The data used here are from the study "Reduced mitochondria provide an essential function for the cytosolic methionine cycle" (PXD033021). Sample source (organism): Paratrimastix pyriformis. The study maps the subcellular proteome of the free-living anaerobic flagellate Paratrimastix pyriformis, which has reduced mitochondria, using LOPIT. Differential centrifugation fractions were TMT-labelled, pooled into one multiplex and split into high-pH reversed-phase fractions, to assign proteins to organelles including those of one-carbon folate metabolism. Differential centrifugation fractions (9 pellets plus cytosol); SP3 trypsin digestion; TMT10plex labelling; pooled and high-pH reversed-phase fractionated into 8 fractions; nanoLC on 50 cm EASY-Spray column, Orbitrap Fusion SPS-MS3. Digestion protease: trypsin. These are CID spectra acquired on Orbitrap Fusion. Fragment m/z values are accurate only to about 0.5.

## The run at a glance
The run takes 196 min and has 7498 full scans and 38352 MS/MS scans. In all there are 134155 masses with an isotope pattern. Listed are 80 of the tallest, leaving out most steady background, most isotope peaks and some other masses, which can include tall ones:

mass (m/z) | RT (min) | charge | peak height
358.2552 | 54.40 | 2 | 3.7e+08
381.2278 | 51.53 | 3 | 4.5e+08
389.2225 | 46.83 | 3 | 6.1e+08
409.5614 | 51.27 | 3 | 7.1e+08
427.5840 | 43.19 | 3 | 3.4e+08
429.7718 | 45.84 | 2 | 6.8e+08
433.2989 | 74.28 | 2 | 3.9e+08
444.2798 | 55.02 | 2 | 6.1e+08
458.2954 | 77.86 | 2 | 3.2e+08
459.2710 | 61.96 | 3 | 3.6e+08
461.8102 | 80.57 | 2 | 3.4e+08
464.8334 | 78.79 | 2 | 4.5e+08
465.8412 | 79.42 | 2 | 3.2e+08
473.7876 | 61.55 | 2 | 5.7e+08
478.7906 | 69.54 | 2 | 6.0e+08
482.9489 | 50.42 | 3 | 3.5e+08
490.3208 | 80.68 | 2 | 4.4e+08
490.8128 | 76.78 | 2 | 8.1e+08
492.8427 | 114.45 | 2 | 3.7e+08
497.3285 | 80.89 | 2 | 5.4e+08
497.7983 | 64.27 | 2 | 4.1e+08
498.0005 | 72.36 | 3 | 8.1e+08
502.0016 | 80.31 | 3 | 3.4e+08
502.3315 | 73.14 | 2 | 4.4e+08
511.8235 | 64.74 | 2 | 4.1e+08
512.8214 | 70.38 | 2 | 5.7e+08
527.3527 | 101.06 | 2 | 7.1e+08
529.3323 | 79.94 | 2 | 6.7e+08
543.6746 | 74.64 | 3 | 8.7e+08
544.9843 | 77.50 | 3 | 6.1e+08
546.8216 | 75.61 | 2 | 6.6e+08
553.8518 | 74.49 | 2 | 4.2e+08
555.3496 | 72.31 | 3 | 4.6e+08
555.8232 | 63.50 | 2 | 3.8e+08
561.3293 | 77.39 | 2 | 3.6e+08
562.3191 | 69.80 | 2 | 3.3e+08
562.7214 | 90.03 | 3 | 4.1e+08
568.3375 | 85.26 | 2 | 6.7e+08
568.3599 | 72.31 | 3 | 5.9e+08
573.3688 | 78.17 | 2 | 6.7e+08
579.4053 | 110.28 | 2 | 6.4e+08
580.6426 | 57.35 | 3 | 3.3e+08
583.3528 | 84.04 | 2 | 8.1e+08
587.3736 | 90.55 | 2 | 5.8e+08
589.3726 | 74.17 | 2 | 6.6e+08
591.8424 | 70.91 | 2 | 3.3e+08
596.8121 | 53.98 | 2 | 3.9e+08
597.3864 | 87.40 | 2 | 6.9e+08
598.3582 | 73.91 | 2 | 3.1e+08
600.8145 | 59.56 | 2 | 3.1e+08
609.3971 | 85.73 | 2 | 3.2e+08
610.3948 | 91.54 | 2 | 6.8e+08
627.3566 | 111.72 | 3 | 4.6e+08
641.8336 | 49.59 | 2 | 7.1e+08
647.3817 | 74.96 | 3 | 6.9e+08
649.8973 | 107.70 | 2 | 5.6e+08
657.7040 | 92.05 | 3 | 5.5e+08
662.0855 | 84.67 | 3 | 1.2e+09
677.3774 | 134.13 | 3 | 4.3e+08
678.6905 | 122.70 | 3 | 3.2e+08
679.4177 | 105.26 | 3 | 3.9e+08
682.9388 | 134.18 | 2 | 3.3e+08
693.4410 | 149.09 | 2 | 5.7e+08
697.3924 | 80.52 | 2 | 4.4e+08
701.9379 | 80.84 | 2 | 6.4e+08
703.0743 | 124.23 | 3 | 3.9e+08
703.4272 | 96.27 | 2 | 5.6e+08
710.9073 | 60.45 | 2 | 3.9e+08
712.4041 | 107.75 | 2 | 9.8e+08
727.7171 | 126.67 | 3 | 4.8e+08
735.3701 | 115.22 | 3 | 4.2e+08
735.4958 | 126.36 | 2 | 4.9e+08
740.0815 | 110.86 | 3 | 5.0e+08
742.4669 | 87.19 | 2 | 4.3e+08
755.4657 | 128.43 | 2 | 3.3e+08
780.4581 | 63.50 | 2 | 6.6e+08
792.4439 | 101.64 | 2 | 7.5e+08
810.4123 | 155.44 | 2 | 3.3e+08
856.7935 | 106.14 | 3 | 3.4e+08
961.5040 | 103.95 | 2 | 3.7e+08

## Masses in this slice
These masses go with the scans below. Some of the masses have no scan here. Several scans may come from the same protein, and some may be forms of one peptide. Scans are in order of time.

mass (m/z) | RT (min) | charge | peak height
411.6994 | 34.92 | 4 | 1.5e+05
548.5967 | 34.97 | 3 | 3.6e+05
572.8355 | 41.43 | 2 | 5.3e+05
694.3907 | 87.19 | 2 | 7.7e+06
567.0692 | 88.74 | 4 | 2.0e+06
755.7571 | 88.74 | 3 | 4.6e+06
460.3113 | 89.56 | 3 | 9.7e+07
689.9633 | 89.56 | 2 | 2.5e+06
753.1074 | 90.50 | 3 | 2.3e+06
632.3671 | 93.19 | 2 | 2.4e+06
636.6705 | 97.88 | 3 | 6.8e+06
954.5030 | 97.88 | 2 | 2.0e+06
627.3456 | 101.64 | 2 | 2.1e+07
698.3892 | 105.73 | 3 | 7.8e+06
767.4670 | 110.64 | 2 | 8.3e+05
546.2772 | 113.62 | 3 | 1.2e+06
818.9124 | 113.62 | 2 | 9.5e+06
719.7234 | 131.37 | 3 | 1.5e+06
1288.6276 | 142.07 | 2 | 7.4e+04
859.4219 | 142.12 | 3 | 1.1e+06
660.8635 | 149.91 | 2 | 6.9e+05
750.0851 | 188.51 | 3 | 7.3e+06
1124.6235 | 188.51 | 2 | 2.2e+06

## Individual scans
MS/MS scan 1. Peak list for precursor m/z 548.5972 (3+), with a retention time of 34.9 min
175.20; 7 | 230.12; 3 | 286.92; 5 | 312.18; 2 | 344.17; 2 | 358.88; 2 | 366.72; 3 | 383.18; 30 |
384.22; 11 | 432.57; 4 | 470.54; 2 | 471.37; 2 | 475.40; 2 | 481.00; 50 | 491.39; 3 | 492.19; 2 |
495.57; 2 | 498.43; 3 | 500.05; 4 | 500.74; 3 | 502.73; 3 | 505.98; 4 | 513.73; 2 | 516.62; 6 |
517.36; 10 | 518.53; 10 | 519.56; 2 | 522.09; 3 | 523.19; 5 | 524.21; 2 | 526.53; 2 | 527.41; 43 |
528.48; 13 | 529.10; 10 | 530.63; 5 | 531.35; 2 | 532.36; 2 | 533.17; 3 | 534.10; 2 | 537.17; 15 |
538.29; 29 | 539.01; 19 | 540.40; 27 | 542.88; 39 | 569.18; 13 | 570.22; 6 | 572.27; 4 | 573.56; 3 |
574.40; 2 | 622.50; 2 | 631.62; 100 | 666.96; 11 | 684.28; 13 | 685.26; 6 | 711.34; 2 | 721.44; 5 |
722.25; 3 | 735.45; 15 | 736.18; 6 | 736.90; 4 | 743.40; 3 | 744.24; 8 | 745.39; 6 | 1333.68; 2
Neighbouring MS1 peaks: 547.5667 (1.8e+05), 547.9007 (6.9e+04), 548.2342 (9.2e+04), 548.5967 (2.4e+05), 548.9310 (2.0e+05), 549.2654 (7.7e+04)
Rank 1: (+229.16)-ARDC(+57.02)LDDADAHR
Confidence in the match: very strong
Peak assignments:
- 175.20: y1
- 286.92: b3²⁺
- 312.18: y2
- 366.72: b4²⁺
- 383.18: y3
- 384.22: y3+i
- 481.00: b6²⁺
- 529.10: b7-H2O²⁺
- 537.17: y9²⁺
- 538.29: b7²⁺
- 542.88: parent-H2O³⁺
- 569.18: y5
- 570.22: y5+i
- 572.27: b3
- 631.62: b9²⁺
- 666.96: b10²⁺
- 684.28: y6
- 685.26: y6+i
- 735.45: b11²⁺

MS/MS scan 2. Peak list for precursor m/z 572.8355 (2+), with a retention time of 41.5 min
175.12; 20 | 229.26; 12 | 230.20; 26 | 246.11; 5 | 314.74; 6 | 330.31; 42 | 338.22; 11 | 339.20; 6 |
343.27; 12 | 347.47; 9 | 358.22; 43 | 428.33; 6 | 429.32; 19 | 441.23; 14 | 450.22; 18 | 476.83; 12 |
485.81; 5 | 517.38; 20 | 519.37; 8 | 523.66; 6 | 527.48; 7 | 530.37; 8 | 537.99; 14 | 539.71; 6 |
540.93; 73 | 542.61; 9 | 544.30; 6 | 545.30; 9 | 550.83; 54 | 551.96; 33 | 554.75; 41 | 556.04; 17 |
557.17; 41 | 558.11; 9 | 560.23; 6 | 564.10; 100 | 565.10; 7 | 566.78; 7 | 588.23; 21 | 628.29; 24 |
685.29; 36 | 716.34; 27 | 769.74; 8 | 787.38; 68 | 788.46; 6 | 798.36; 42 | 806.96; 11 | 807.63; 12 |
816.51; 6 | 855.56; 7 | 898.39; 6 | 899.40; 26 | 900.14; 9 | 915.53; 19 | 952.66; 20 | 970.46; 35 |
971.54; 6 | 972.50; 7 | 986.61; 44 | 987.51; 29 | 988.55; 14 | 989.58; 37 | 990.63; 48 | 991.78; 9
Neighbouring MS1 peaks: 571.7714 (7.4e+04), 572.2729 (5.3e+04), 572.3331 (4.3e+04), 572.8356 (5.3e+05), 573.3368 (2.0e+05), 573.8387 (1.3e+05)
Rank 1: (+229.16)-QAQAGLTAR
Confidence in the match: very strong
Peak assignments:
- 175.12: y1
- 246.11: y2
- 330.31: a1
- 358.22: b1
- 429.32: b2
- 517.38: y5
- 557.17: b3
- 558.11: b3+i
- 564.10: parent-H2O²⁺
- 588.23: y6
- 628.29: b4
- 685.29: b5
- 716.34: y7
- 787.38: y8
- 788.46: y8+i
- 798.36: b6
- 899.40: b7
- 970.46: b8
- 971.54: b8+i

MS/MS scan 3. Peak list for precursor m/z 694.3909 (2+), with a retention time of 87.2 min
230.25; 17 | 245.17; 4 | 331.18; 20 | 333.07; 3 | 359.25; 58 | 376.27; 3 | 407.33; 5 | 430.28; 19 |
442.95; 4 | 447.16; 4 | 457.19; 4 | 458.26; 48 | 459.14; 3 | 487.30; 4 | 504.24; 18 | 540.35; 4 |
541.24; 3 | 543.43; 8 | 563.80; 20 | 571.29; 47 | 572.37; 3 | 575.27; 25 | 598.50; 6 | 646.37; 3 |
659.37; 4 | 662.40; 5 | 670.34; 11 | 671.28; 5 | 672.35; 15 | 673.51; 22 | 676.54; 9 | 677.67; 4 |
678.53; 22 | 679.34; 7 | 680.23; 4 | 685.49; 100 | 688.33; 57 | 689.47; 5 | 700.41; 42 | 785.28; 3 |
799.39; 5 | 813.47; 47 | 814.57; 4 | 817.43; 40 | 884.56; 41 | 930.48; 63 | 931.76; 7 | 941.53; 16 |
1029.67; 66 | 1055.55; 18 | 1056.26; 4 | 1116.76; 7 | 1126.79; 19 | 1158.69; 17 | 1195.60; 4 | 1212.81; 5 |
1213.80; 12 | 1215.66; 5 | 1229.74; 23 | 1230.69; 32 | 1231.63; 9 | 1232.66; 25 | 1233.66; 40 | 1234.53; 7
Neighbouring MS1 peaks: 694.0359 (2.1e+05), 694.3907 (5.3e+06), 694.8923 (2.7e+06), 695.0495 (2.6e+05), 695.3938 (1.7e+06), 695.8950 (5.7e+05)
Rank 1: (+229.16)-EVLELAGNASR
Confidence in the match: very strong
Peak assignments:
- 245.17: y2-NH3
- 331.18: a1
- 333.07: y3
- 359.25: b1
- 430.28: a2
- 447.16: y4
- 458.26: b2
- 459.14: b2+i
- 487.30: y5-NH3
- 504.24: y5
- 543.43: a3
- 571.29: b3
- 572.37: b3+i
- 575.27: y6
- 670.34: y7-H2O
- 672.35: a4
- 685.49: parent-H2O²⁺
- 688.33: y7
- 689.47: y7+i
- 700.41: b4
- 799.39: y8-H2O
- 813.47: b5
- 814.57: b5+i
- 817.43: y8
- 884.56: b6
- 930.48: y9
- 941.53: b7
- 1029.67: y10
- 1055.55: b8
- 1126.79: b9
- 1195.60: b10-H2O
- 1213.80: b10

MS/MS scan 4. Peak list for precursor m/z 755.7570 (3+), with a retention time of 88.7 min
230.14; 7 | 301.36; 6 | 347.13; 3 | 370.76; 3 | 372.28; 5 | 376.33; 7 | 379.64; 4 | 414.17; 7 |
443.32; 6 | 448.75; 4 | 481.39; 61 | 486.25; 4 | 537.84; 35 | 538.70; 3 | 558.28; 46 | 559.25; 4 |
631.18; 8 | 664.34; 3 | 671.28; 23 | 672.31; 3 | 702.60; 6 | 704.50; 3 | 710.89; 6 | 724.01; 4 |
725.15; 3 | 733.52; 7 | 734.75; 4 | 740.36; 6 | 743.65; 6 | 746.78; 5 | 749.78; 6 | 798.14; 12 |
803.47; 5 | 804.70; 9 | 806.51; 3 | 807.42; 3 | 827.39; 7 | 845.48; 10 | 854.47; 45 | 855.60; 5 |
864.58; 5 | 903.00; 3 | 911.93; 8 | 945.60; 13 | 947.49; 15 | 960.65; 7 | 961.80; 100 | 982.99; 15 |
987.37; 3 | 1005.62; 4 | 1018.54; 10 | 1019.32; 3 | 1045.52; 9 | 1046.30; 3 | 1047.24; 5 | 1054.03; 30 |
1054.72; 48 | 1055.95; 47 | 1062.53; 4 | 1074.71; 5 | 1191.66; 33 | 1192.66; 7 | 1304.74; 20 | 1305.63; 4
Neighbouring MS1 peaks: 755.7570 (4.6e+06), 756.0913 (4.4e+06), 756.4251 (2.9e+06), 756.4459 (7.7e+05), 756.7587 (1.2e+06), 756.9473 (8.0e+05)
Rank 1: (+229.16)-AAADLSSC(+57.02)GEIPMK(+229.16)K(+229.16)
Confidence in the match: very strong
Peak assignments:
- 301.36: b1
- 372.28: b2
- 376.33: y1
- 443.32: b3
- 481.39: y4²⁺
- 537.84: y5²⁺
- 558.28: b4
- 559.25: b4+i
- 631.18: y7²⁺
- 671.28: b5
- 672.31: b5+i
- 710.89: y8²⁺
- 733.52: y2
- 740.36: b6-H2O
- 798.14: y10²⁺
- 845.48: b7
- 854.47: y11²⁺
- 864.58: y3
- 945.60: b14²⁺
- 947.49: y13²⁺
- 961.80: y4
- 982.99: y14²⁺
- 1005.62: b8
- 1062.53: b9
- 1074.71: y5
- 1191.66: b10
- 1192.66: b10+i
- 1304.74: b11
- 1305.63: b11+i

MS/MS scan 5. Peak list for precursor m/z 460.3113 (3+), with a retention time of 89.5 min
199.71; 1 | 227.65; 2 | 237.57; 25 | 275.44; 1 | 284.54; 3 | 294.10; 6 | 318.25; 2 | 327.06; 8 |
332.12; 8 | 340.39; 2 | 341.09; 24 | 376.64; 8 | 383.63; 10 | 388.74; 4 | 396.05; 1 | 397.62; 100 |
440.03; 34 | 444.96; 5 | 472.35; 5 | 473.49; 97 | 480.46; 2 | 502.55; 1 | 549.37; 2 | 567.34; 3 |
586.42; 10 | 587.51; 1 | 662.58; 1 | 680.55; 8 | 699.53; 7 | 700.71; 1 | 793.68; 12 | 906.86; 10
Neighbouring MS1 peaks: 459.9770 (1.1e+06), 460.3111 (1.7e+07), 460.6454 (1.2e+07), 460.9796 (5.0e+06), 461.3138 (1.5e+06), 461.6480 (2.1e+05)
Rank 1: (+229.16)-IHSILLPK(+229.16)
Confidence in the match: very strong
Peak assignments:
- 237.57: y2²⁺
- 284.54: b3²⁺
- 294.10: y3²⁺
- 332.12: b4-H2O²⁺
- 341.09: b4²⁺
- 376.64: y1
- 397.62: b5²⁺
- 444.96: b6-H2O²⁺
- 473.49: y2
- 480.46: b2
- 567.34: b3
- 586.42: y3
- 587.51: y3+i
- 680.55: b4
- 699.53: y4
- 700.71: y4+i
- 793.68: b5
- 906.86: b6

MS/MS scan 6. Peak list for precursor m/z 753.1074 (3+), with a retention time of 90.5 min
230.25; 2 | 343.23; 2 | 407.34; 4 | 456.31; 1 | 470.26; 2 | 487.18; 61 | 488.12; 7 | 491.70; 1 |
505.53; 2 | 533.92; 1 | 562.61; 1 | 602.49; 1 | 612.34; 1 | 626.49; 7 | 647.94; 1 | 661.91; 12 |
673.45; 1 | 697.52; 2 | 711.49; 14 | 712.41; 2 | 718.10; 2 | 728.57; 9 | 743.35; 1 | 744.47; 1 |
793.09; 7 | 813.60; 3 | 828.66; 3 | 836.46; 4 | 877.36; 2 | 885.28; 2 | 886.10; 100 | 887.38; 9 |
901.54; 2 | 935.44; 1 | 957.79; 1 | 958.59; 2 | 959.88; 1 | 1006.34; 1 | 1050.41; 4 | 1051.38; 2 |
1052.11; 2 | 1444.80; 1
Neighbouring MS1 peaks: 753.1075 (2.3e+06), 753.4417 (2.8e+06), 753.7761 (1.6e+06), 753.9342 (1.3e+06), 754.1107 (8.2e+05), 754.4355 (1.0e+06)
Rank 1: (+229.16)-LLK(+229.16)PVGGQAVYADPNTR
Confidence in the match: very strong
Peak assignments:
- 407.34: b3²⁺
- 487.18: y4
- 488.12: y4+i
- 505.53: b5²⁺
- 626.49: b8²⁺
- 661.91: b9²⁺
- 711.49: b10²⁺
- 793.09: b11²⁺
- 813.60: b3
- 828.66: b12²⁺
- 836.46: y7
- 886.10: b13²⁺
- 935.44: y8

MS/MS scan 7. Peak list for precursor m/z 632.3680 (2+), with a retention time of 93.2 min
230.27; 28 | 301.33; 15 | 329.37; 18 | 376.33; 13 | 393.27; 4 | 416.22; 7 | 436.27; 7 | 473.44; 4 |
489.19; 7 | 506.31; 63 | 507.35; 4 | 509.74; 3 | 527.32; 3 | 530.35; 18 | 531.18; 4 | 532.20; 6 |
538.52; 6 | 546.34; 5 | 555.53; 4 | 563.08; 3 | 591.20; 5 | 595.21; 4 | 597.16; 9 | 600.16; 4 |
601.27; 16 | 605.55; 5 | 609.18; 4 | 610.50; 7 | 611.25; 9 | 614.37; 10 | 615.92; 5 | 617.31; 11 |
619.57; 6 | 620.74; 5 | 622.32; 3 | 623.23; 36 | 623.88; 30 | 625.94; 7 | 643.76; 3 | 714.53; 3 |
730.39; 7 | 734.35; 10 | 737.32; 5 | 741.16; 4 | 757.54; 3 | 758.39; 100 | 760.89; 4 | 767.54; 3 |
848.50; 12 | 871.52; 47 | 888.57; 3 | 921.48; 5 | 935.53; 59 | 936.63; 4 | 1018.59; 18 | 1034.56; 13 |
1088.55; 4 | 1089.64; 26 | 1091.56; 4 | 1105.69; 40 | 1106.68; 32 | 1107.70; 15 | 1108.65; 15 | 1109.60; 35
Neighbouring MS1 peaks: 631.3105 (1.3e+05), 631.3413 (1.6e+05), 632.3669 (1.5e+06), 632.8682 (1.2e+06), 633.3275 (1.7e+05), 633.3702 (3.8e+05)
Rank 1: (+229.16)-VSNVEIFAR
Confidence in the match: very strong
Peak assignments:
- 301.33: a1
- 329.37: b1
- 393.27: y3
- 416.22: b2
- 506.31: y4
- 507.35: y4+i
- 530.35: b3
- 531.18: b3+i
- 617.31: y5-H2O
- 623.23: parent-H2O²⁺
- 734.35: y6
- 758.39: b5
- 848.50: y7
- 871.52: b6
- 935.53: y8
- 936.63: y8+i
- 1018.59: b7
- 1089.64: b8

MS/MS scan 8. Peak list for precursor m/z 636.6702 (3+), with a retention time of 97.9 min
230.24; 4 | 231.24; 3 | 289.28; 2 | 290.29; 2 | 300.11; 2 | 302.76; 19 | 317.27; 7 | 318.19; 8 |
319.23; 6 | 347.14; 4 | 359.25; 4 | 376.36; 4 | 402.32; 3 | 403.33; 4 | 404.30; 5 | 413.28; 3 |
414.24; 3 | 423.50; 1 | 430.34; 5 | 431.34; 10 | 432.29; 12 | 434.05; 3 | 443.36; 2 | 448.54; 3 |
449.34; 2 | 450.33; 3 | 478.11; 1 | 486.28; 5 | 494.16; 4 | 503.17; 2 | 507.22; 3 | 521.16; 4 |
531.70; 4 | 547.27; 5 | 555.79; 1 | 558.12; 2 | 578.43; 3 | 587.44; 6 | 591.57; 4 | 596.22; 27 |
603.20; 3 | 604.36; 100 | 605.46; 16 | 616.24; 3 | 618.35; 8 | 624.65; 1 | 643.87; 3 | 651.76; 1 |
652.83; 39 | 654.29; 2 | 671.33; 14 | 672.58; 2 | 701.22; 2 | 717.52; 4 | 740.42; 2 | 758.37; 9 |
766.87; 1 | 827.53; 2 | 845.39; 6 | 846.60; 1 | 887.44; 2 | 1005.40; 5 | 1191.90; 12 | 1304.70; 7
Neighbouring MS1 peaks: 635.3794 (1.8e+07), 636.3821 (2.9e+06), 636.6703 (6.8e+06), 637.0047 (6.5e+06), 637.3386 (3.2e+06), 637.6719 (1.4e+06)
Against scan 4, the neutral mass is about 357.26 Da lighter. Recurring here: that scan's b4, b5, b7, b8, b11 and y1. Moved by the same mass, divided by the ion's charge: scan 4's y3 to 507.22 (y2 here), y4 to 604.36 (y3 here), y4²⁺ to 302.76 (y3²⁺ here), y5 to 717.52 (y4 here).
Rank 1: (+229.16)-AAADLSSC(+57.02)GEIPMK(+229.16)
Confidence in the match: very strong
Peak assignments:
- 302.76: y3²⁺
- 376.36: y1
- 414.24: b7-H2O²⁺
- 494.16: b8-H2O²⁺
- 503.17: b8²⁺
- 507.22: y2
- 531.70: b9²⁺
- 558.12: b4
- 596.22: b10²⁺
- 604.36: y3
- 605.46: y3+i
- 643.87: b11-H2O²⁺
- 652.83: b11²⁺
- 671.33: b5
- 717.52: y4
- 758.37: b6
- 845.39: b7
- 1005.40: b8
- 1304.70: b11

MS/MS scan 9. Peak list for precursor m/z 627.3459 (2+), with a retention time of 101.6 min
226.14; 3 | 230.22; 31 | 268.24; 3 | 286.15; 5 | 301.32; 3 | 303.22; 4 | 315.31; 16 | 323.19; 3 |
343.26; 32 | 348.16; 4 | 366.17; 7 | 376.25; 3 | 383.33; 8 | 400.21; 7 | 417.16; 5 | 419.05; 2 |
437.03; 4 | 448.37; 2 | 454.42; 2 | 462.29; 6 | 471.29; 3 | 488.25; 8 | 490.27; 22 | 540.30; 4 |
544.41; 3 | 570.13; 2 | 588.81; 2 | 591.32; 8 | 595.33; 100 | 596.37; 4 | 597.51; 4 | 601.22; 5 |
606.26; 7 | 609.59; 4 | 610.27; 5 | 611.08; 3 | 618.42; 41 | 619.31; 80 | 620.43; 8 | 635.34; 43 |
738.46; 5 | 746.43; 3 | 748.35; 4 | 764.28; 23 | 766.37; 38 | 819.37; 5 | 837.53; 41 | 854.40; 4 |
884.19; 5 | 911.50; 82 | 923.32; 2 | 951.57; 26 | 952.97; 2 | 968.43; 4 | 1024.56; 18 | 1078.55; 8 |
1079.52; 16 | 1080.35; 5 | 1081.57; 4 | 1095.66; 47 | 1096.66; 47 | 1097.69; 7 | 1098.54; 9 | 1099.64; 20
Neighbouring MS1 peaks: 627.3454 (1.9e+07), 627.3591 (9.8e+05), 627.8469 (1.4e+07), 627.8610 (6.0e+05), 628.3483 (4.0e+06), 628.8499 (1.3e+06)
Rank 1: (+229.16)-LFEFANQR
Confidence in the match: very strong
Peak assignments:
- 286.15: y2-NH3
- 303.22: y2
- 315.31: a1
- 343.26: b1
- 400.21: y3-NH3
- 417.16: y3
- 462.29: a2
- 471.29: y4-NH3
- 488.25: y4
- 490.27: b2
- 591.32: a3
- 618.42: parent-H2O²⁺
- 619.31: b3
- 620.43: b3+i
- 635.34: y5
- 738.46: a4
- 746.43: y6-H2O
- 748.35: b4-H2O
- 764.28: y6
- 766.37: b4
- 819.37: b5-H2O
- 837.53: b5
- 911.50: y7
- 951.57: b6
- 1079.52: b7
- 1080.35: b7+i

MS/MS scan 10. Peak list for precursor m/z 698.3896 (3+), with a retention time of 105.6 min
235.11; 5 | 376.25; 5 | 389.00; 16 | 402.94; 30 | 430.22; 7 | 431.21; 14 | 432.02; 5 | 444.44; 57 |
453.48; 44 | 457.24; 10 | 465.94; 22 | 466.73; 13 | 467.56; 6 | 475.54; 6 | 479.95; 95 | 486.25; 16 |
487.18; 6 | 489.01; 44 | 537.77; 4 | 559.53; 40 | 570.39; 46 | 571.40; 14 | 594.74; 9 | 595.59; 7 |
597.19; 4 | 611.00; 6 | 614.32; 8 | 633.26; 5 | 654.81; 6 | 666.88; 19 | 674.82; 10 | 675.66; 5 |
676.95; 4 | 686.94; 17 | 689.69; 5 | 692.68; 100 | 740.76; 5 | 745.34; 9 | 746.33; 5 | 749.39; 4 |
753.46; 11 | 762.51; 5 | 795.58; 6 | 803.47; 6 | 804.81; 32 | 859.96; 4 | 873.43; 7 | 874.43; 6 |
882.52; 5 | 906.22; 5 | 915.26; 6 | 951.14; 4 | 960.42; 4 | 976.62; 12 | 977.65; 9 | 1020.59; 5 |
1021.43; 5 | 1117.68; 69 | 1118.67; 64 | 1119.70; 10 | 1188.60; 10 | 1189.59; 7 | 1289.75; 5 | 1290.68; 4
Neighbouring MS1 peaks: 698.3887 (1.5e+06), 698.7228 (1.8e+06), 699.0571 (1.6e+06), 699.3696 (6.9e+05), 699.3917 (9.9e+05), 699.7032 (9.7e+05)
Rank 1: (+229.16)-NLLPHTAPFQMQPTLR
Confidence in the match: very strong
Peak assignments:
- 402.94: b5²⁺
- 453.48: b6²⁺
- 457.24: b2
- 486.25: y4
- 487.18: y4+i
- 489.01: b7²⁺
- 559.53: y9²⁺
- 570.39: b3
- 571.40: b3+i
- 594.74: y10²⁺
- 611.00: b9²⁺
- 614.32: y5
- 674.82: b10²⁺
- 692.68: parent-H2O³⁺
- 745.34: y6
- 746.33: y6+i
- 753.46: y13-H2O²⁺
- 762.51: y13²⁺
- 804.81: b12²⁺
- 873.43: y7
- 951.14: b15-H2O²⁺
- 976.62: b7
- 977.65: b7+i
- 1020.59: y8
- 1117.68: y9
- 1188.60: y10
- 1189.59: y10+i
- 1289.75: y11
- 1290.68: y11+i

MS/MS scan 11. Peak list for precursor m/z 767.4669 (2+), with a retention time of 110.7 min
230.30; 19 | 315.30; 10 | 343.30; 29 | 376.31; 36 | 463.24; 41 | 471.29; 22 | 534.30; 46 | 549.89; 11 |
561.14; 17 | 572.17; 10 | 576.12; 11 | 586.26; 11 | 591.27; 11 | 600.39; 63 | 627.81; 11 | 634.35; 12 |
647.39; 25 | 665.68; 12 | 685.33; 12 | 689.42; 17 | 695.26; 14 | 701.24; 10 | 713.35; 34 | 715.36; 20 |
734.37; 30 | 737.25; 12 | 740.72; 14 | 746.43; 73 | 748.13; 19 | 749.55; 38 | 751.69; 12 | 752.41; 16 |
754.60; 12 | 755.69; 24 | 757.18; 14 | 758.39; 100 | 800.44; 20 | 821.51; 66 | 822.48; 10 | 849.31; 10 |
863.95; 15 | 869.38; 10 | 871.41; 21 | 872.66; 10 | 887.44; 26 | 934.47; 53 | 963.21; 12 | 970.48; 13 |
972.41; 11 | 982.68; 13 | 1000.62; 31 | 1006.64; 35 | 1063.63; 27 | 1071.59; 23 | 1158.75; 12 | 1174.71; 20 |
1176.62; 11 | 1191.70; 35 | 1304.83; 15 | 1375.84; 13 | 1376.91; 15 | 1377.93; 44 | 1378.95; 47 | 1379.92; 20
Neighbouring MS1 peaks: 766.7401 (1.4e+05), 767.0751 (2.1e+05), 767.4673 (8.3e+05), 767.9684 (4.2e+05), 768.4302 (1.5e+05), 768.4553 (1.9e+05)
Rank 1: (+229.16)-LQELSSLASK(+229.16)
Confidence in the match: very strong
Peak assignments:
- 315.30: a1
- 343.30: b1
- 376.31: y1
- 463.24: y2
- 471.29: b2
- 534.30: y3
- 600.39: b3
- 647.39: y4
- 685.33: a4
- 713.35: b4
- 734.37: y5
- 758.39: parent-H2O²⁺
- 800.44: b5
- 821.51: y6
- 822.48: y6+i
- 869.38: b6-H2O
- 887.44: b6
- 934.47: y7
- 1000.62: b7
- 1063.63: y8
- 1071.59: b8
- 1158.75: b9
- 1191.70: y9

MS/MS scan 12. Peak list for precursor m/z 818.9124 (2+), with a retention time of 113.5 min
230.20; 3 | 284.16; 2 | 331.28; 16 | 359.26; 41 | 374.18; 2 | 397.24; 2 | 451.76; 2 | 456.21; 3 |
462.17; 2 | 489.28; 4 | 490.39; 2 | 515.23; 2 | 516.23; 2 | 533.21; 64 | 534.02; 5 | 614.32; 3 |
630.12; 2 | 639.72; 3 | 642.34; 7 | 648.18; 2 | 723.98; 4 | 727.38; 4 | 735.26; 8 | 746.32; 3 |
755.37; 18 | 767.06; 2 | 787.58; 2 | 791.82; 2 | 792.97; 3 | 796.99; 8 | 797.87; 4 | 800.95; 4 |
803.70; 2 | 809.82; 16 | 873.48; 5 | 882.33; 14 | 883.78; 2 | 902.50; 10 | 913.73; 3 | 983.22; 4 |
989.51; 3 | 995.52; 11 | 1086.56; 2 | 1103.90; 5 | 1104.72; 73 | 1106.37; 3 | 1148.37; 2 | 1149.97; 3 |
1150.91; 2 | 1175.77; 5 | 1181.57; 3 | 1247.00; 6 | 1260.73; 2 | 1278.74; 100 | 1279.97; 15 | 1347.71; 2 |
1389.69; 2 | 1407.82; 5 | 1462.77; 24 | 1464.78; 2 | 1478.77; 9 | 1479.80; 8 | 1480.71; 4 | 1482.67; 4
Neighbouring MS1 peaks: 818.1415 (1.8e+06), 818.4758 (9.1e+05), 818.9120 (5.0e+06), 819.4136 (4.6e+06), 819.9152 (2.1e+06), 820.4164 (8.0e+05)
Rank 1: (+229.16)-EPWLFSDAATDR
Confidence in the match: very strong
Peak assignments:
- 331.28: a1
- 359.26: b1
- 456.21: b2
- 516.23: y5-NH3
- 533.21: y5
- 534.02: y5+i
- 614.32: a3
- 642.34: b3
- 727.38: a4
- 735.26: y7
- 755.37: b4
- 809.82: parent-H2O²⁺
- 882.33: y8
- 902.50: b5
- 989.51: b6
- 995.52: y9
- 1086.56: b7-H2O
- 1104.72: b7
- 1175.77: b8
- 1181.57: y10
- 1260.73: y11-H2O
- 1278.74: y11
- 1347.71: b10
- 1462.77: b11

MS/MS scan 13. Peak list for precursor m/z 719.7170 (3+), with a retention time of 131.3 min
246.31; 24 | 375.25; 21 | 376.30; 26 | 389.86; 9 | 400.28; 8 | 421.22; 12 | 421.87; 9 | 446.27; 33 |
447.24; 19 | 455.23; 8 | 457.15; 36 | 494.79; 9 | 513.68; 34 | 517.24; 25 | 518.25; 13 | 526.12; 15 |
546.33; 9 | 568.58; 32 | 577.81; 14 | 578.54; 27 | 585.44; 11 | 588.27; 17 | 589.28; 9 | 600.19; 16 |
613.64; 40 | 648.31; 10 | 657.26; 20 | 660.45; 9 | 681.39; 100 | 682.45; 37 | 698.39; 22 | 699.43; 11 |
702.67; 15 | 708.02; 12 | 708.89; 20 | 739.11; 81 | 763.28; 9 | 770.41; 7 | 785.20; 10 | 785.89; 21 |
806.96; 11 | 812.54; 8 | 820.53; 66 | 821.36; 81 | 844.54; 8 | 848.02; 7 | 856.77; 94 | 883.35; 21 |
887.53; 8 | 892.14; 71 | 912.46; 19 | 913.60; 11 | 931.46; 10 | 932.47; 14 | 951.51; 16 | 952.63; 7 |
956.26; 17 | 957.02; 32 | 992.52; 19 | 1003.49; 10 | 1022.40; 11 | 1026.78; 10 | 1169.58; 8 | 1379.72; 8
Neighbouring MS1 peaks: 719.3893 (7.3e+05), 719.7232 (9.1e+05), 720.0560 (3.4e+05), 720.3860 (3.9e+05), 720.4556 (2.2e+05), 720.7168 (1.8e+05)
Rank 1: (+229.16)-GLPALPPLFAMGYHQC(+57.02)R
Confidence in the match: very strong
Peak assignments:
- 400.28: b2
- 446.27: y3-NH3
- 568.58: b4 or b9²⁺
- 585.44: y9²⁺
- 600.19: y4
- 681.39: b5
- 682.45: b5+i
- 698.39: b12²⁺
- 739.11: y12²⁺
- 763.28: y5
- 770.41: b13-H2O²⁺
- 820.53: y6
- 848.02: b14²⁺
- 912.46: b15²⁺
- 951.51: y7
- 952.63: y7+i
- 1022.40: y8
- 1169.58: y9
- 1379.72: y11

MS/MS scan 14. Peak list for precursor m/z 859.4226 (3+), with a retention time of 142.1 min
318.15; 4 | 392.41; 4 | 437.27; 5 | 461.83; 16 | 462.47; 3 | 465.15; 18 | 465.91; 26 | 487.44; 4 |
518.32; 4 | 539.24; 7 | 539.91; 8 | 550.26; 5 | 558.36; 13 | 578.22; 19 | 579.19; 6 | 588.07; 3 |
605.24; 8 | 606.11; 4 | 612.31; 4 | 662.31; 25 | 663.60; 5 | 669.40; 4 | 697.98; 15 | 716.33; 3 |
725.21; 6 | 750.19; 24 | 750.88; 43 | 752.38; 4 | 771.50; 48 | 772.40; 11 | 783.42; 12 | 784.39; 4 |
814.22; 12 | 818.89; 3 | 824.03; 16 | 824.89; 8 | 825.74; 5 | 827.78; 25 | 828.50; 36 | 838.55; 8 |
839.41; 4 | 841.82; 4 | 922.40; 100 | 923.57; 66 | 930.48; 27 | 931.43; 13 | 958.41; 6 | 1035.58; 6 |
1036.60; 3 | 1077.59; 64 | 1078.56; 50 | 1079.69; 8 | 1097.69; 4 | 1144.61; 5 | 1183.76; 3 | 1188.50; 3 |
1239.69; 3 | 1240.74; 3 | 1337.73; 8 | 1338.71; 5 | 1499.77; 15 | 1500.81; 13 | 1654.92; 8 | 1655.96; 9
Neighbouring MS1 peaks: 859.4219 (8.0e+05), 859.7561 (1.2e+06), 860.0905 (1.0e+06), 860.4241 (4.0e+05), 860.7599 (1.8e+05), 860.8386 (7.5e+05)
Rank 1: (+229.16)-EQAPQFFPYGM(+15.99)IPYGPAFDR
Confidence in the match: very strong
Peak assignments:
- 437.27: y3
- 461.83: y8²⁺
- 465.91: b6²⁺
- 518.32: y9²⁺
- 558.36: b3
- 605.24: y5
- 606.11: y5+i
- 662.31: y6
- 697.98: b10²⁺
- 750.19: y13²⁺
- 771.50: b11²⁺
- 783.42: b5
- 784.39: b5+i
- 818.89: b12-H2O²⁺
- 824.03: y14²⁺
- 827.78: b12²⁺
- 922.40: y8
- 923.57: y8+i
- 930.48: b6
- 931.43: b6+i
- 1035.58: y9
- 1077.59: b7
- 1078.56: b7+i
- 1239.69: y11
- 1337.73: b9
- 1338.71: b9+i
- 1499.77: y13
- 1500.81: y13+i
- 1654.92: b12
- 1655.96: b12+i

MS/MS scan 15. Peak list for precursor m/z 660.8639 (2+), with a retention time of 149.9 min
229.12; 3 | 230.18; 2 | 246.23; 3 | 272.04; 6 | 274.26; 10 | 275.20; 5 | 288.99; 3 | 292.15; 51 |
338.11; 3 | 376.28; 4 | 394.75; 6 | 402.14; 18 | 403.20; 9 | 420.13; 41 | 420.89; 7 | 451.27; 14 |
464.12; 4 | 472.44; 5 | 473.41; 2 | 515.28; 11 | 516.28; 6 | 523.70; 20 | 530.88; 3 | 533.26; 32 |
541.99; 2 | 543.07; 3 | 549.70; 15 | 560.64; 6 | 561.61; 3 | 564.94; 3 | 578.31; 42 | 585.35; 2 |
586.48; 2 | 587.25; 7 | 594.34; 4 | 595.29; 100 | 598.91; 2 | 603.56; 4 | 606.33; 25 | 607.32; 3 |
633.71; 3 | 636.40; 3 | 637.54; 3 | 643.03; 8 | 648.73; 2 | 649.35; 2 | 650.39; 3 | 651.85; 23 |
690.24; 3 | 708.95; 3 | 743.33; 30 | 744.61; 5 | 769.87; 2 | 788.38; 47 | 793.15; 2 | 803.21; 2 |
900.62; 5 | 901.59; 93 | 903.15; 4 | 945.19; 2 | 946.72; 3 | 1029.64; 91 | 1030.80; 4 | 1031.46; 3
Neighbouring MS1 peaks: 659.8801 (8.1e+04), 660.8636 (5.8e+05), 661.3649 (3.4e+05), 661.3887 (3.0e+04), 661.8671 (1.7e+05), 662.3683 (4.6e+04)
Rank 1: (+229.16)-FSNPILQC(+57.02)L
Confidence in the match: very strong
Peak assignments:
- 274.26: y2-H2O
- 292.15: y2
- 402.14: y3-H2O
- 420.13: y3
- 464.12: b2
- 515.28: y4-H2O
- 533.26: y4
- 578.31: b3
- 651.85: parent-H2O²⁺
- 743.33: y6
- 788.38: b5
- 901.59: b6
- 1029.64: b7
- 1030.80: b7+i

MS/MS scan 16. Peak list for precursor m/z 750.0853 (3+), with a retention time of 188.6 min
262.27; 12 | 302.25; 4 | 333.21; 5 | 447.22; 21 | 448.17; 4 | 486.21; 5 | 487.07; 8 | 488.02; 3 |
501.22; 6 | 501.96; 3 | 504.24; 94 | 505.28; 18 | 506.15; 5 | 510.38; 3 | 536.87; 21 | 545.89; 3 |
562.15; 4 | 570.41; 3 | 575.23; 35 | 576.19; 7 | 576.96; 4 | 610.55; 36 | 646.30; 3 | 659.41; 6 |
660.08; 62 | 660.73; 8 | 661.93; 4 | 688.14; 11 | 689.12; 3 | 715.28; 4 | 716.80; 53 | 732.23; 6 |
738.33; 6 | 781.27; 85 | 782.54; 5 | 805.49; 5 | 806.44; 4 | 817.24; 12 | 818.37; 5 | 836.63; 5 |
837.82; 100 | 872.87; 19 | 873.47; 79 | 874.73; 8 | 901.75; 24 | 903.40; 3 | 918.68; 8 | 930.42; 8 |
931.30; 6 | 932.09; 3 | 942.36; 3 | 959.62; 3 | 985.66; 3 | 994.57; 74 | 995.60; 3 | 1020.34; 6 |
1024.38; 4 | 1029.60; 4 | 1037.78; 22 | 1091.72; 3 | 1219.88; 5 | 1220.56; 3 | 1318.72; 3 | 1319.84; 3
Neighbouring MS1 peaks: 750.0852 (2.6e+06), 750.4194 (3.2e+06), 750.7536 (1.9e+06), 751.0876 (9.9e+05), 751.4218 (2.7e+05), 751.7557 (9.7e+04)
Against scan 3, the neutral mass is about 860.47 Da heavier. Shared peaks include that scan's y3, y4, y5, y6, y7, y8, y9 and y10. Shifted by that mass: scan 3's b2 to 1318.72 (b10 here).
Rank 1: (+229.16)-AVLEYLTAEVLELAGNASR
Confidence in the match: very strong
Peak assignments:
- 262.27: y2
- 333.21: y3
- 447.22: y4
- 448.17: y4+i
- 486.21: y5-H2O
- 487.07: y5-NH3
- 488.02: y5-NH3+i
- 504.24: y5
- 505.28: y5+i
- 575.23: y6
- 576.19: y6+i
- 610.55: b9²⁺
- 660.08: b10²⁺
- 688.14: y7
- 689.12: y7+i
- 716.80: b11²⁺
- 781.27: b12²⁺
- 805.49: b5
- 817.24: y8
- 818.37: y8+i
- 837.82: b13²⁺
- 873.47: b14²⁺
- 901.75: b15²⁺
- 918.68: b6
- 930.42: y9
- 931.30: y9+i
- 1029.60: y10
- 1037.78: b18²⁺
- 1318.72: b10

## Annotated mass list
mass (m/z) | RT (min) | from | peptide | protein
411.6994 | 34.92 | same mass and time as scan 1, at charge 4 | (+229.16)-ARDC(+57.02)LDDADAHR | Vesicle-fusing ATPase (A0ABQ8U9R8)
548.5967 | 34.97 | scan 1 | (+229.16)-ARDC(+57.02)LDDADAHR | Vesicle-fusing ATPase (A0ABQ8U9R8)
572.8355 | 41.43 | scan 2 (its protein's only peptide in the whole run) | (+229.16)-QAQAGLTAR | Multiple exostoses 1 (A0ABQ8UR67) (rests on one peptide)
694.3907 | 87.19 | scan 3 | (+229.16)-EVLELAGNASR | Histone H2A (A0ABQ8U8Z0)
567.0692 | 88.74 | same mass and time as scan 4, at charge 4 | (+229.16)-AAADLSSC(+57.02)GEIPMK(+229.16)K(+229.16) | Vesicle-fusing ATPase (A0ABQ8U9R8)
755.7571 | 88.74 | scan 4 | (+229.16)-AAADLSSC(+57.02)GEIPMK(+229.16)K(+229.16) | Vesicle-fusing ATPase (A0ABQ8U9R8)
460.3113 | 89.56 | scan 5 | (+229.16)-IHSILLPK(+229.16) | Histone H2A (A0ABQ8U8Z0)
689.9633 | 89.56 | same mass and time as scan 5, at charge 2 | (+229.16)-IHSILLPK(+229.16) | Histone H2A (A0ABQ8U8Z0)
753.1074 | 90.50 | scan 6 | (+229.16)-LLK(+229.16)PVGGQAVYADPNTR | Ion-transporting P-type ATPase (A0ABQ8UD79)
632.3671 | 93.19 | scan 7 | (+229.16)-VSNVEIFAR | Ion-transporting P-type ATPase (A0ABQ8UD79)
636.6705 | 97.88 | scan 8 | (+229.16)-AAADLSSC(+57.02)GEIPMK(+229.16) | Vesicle-fusing ATPase (A0ABQ8U9R8)
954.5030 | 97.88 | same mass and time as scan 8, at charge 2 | (+229.16)-AAADLSSC(+57.02)GEIPMK(+229.16) | Vesicle-fusing ATPase (A0ABQ8U9R8)
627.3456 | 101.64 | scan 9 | (+229.16)-LFEFANQR | Neutral alpha-glucosidase AB (A0ABQ8UL30)
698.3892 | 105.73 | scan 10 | (+229.16)-NLLPHTAPFQMQPTLR | Neutral alpha-glucosidase AB (A0ABQ8UL30)
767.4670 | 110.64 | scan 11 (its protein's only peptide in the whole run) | (+229.16)-LQELSSLASK(+229.16) | Vacuolar protein sorting 45A (A0ABQ8UT32) (rests on one peptide)
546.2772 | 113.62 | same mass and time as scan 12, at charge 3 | (+229.16)-EPWLFSDAATDR | Neutral alpha-glucosidase AB (A0ABQ8UL30)
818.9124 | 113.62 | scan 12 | (+229.16)-EPWLFSDAATDR | Neutral alpha-glucosidase AB (A0ABQ8UL30)
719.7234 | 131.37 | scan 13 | (+229.16)-GLPALPPLFAMGYHQC(+57.02)R | Neutral alpha-glucosidase AB (A0ABQ8UL30)
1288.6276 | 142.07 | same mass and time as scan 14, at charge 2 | (+229.16)-EQAPQFFPYGM(+15.99)IPYGPAFDR | Vesicle-fusing ATPase (A0ABQ8U9R8)
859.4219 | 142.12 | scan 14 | (+229.16)-EQAPQFFPYGM(+15.99)IPYGPAFDR | Vesicle-fusing ATPase (A0ABQ8U9R8)
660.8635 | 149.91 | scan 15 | (+229.16)-FSNPILQC(+57.02)L | Vesicle-fusing ATPase (A0ABQ8U9R8)
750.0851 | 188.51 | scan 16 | (+229.16)-AVLEYLTAEVLELAGNASR | Histone H2A (A0ABQ8U8Z0)
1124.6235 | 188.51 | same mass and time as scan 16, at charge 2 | (+229.16)-AVLEYLTAEVLELAGNASR | Histone H2A (A0ABQ8U8Z0)

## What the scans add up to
- Scans 1, 4, 8, 14 and 15: 5 peptides of Vesicle-fusing ATPase (PAPYR_9961, A0ABQ8U9R8). These scans cover residues 139-158, 325-333 and 400-426 of its 513 residues.
- Scans 3, 5 and 16: 3 peptides of Histone H2A (PAPYR_10303, A0ABQ8U8Z0). These scans cover residues 111-129 and 169-176 of its 189 residues.
- Scans 6 and 7: 2 peptides of Ion-transporting P-type ATPase (PAPYR_7381, A0ABQ8UD79). These scans cover residues 450-466 and 702-710 of its 1028 residues.
- Scans 9, 10, 12 and 13: 4 peptides of Neutral alpha-glucosidase AB (PAPYR_5226, A0ABQ8UL30). These scans cover residues 42-57, 298-314, 669-680 and 845-852 of its 968 residues.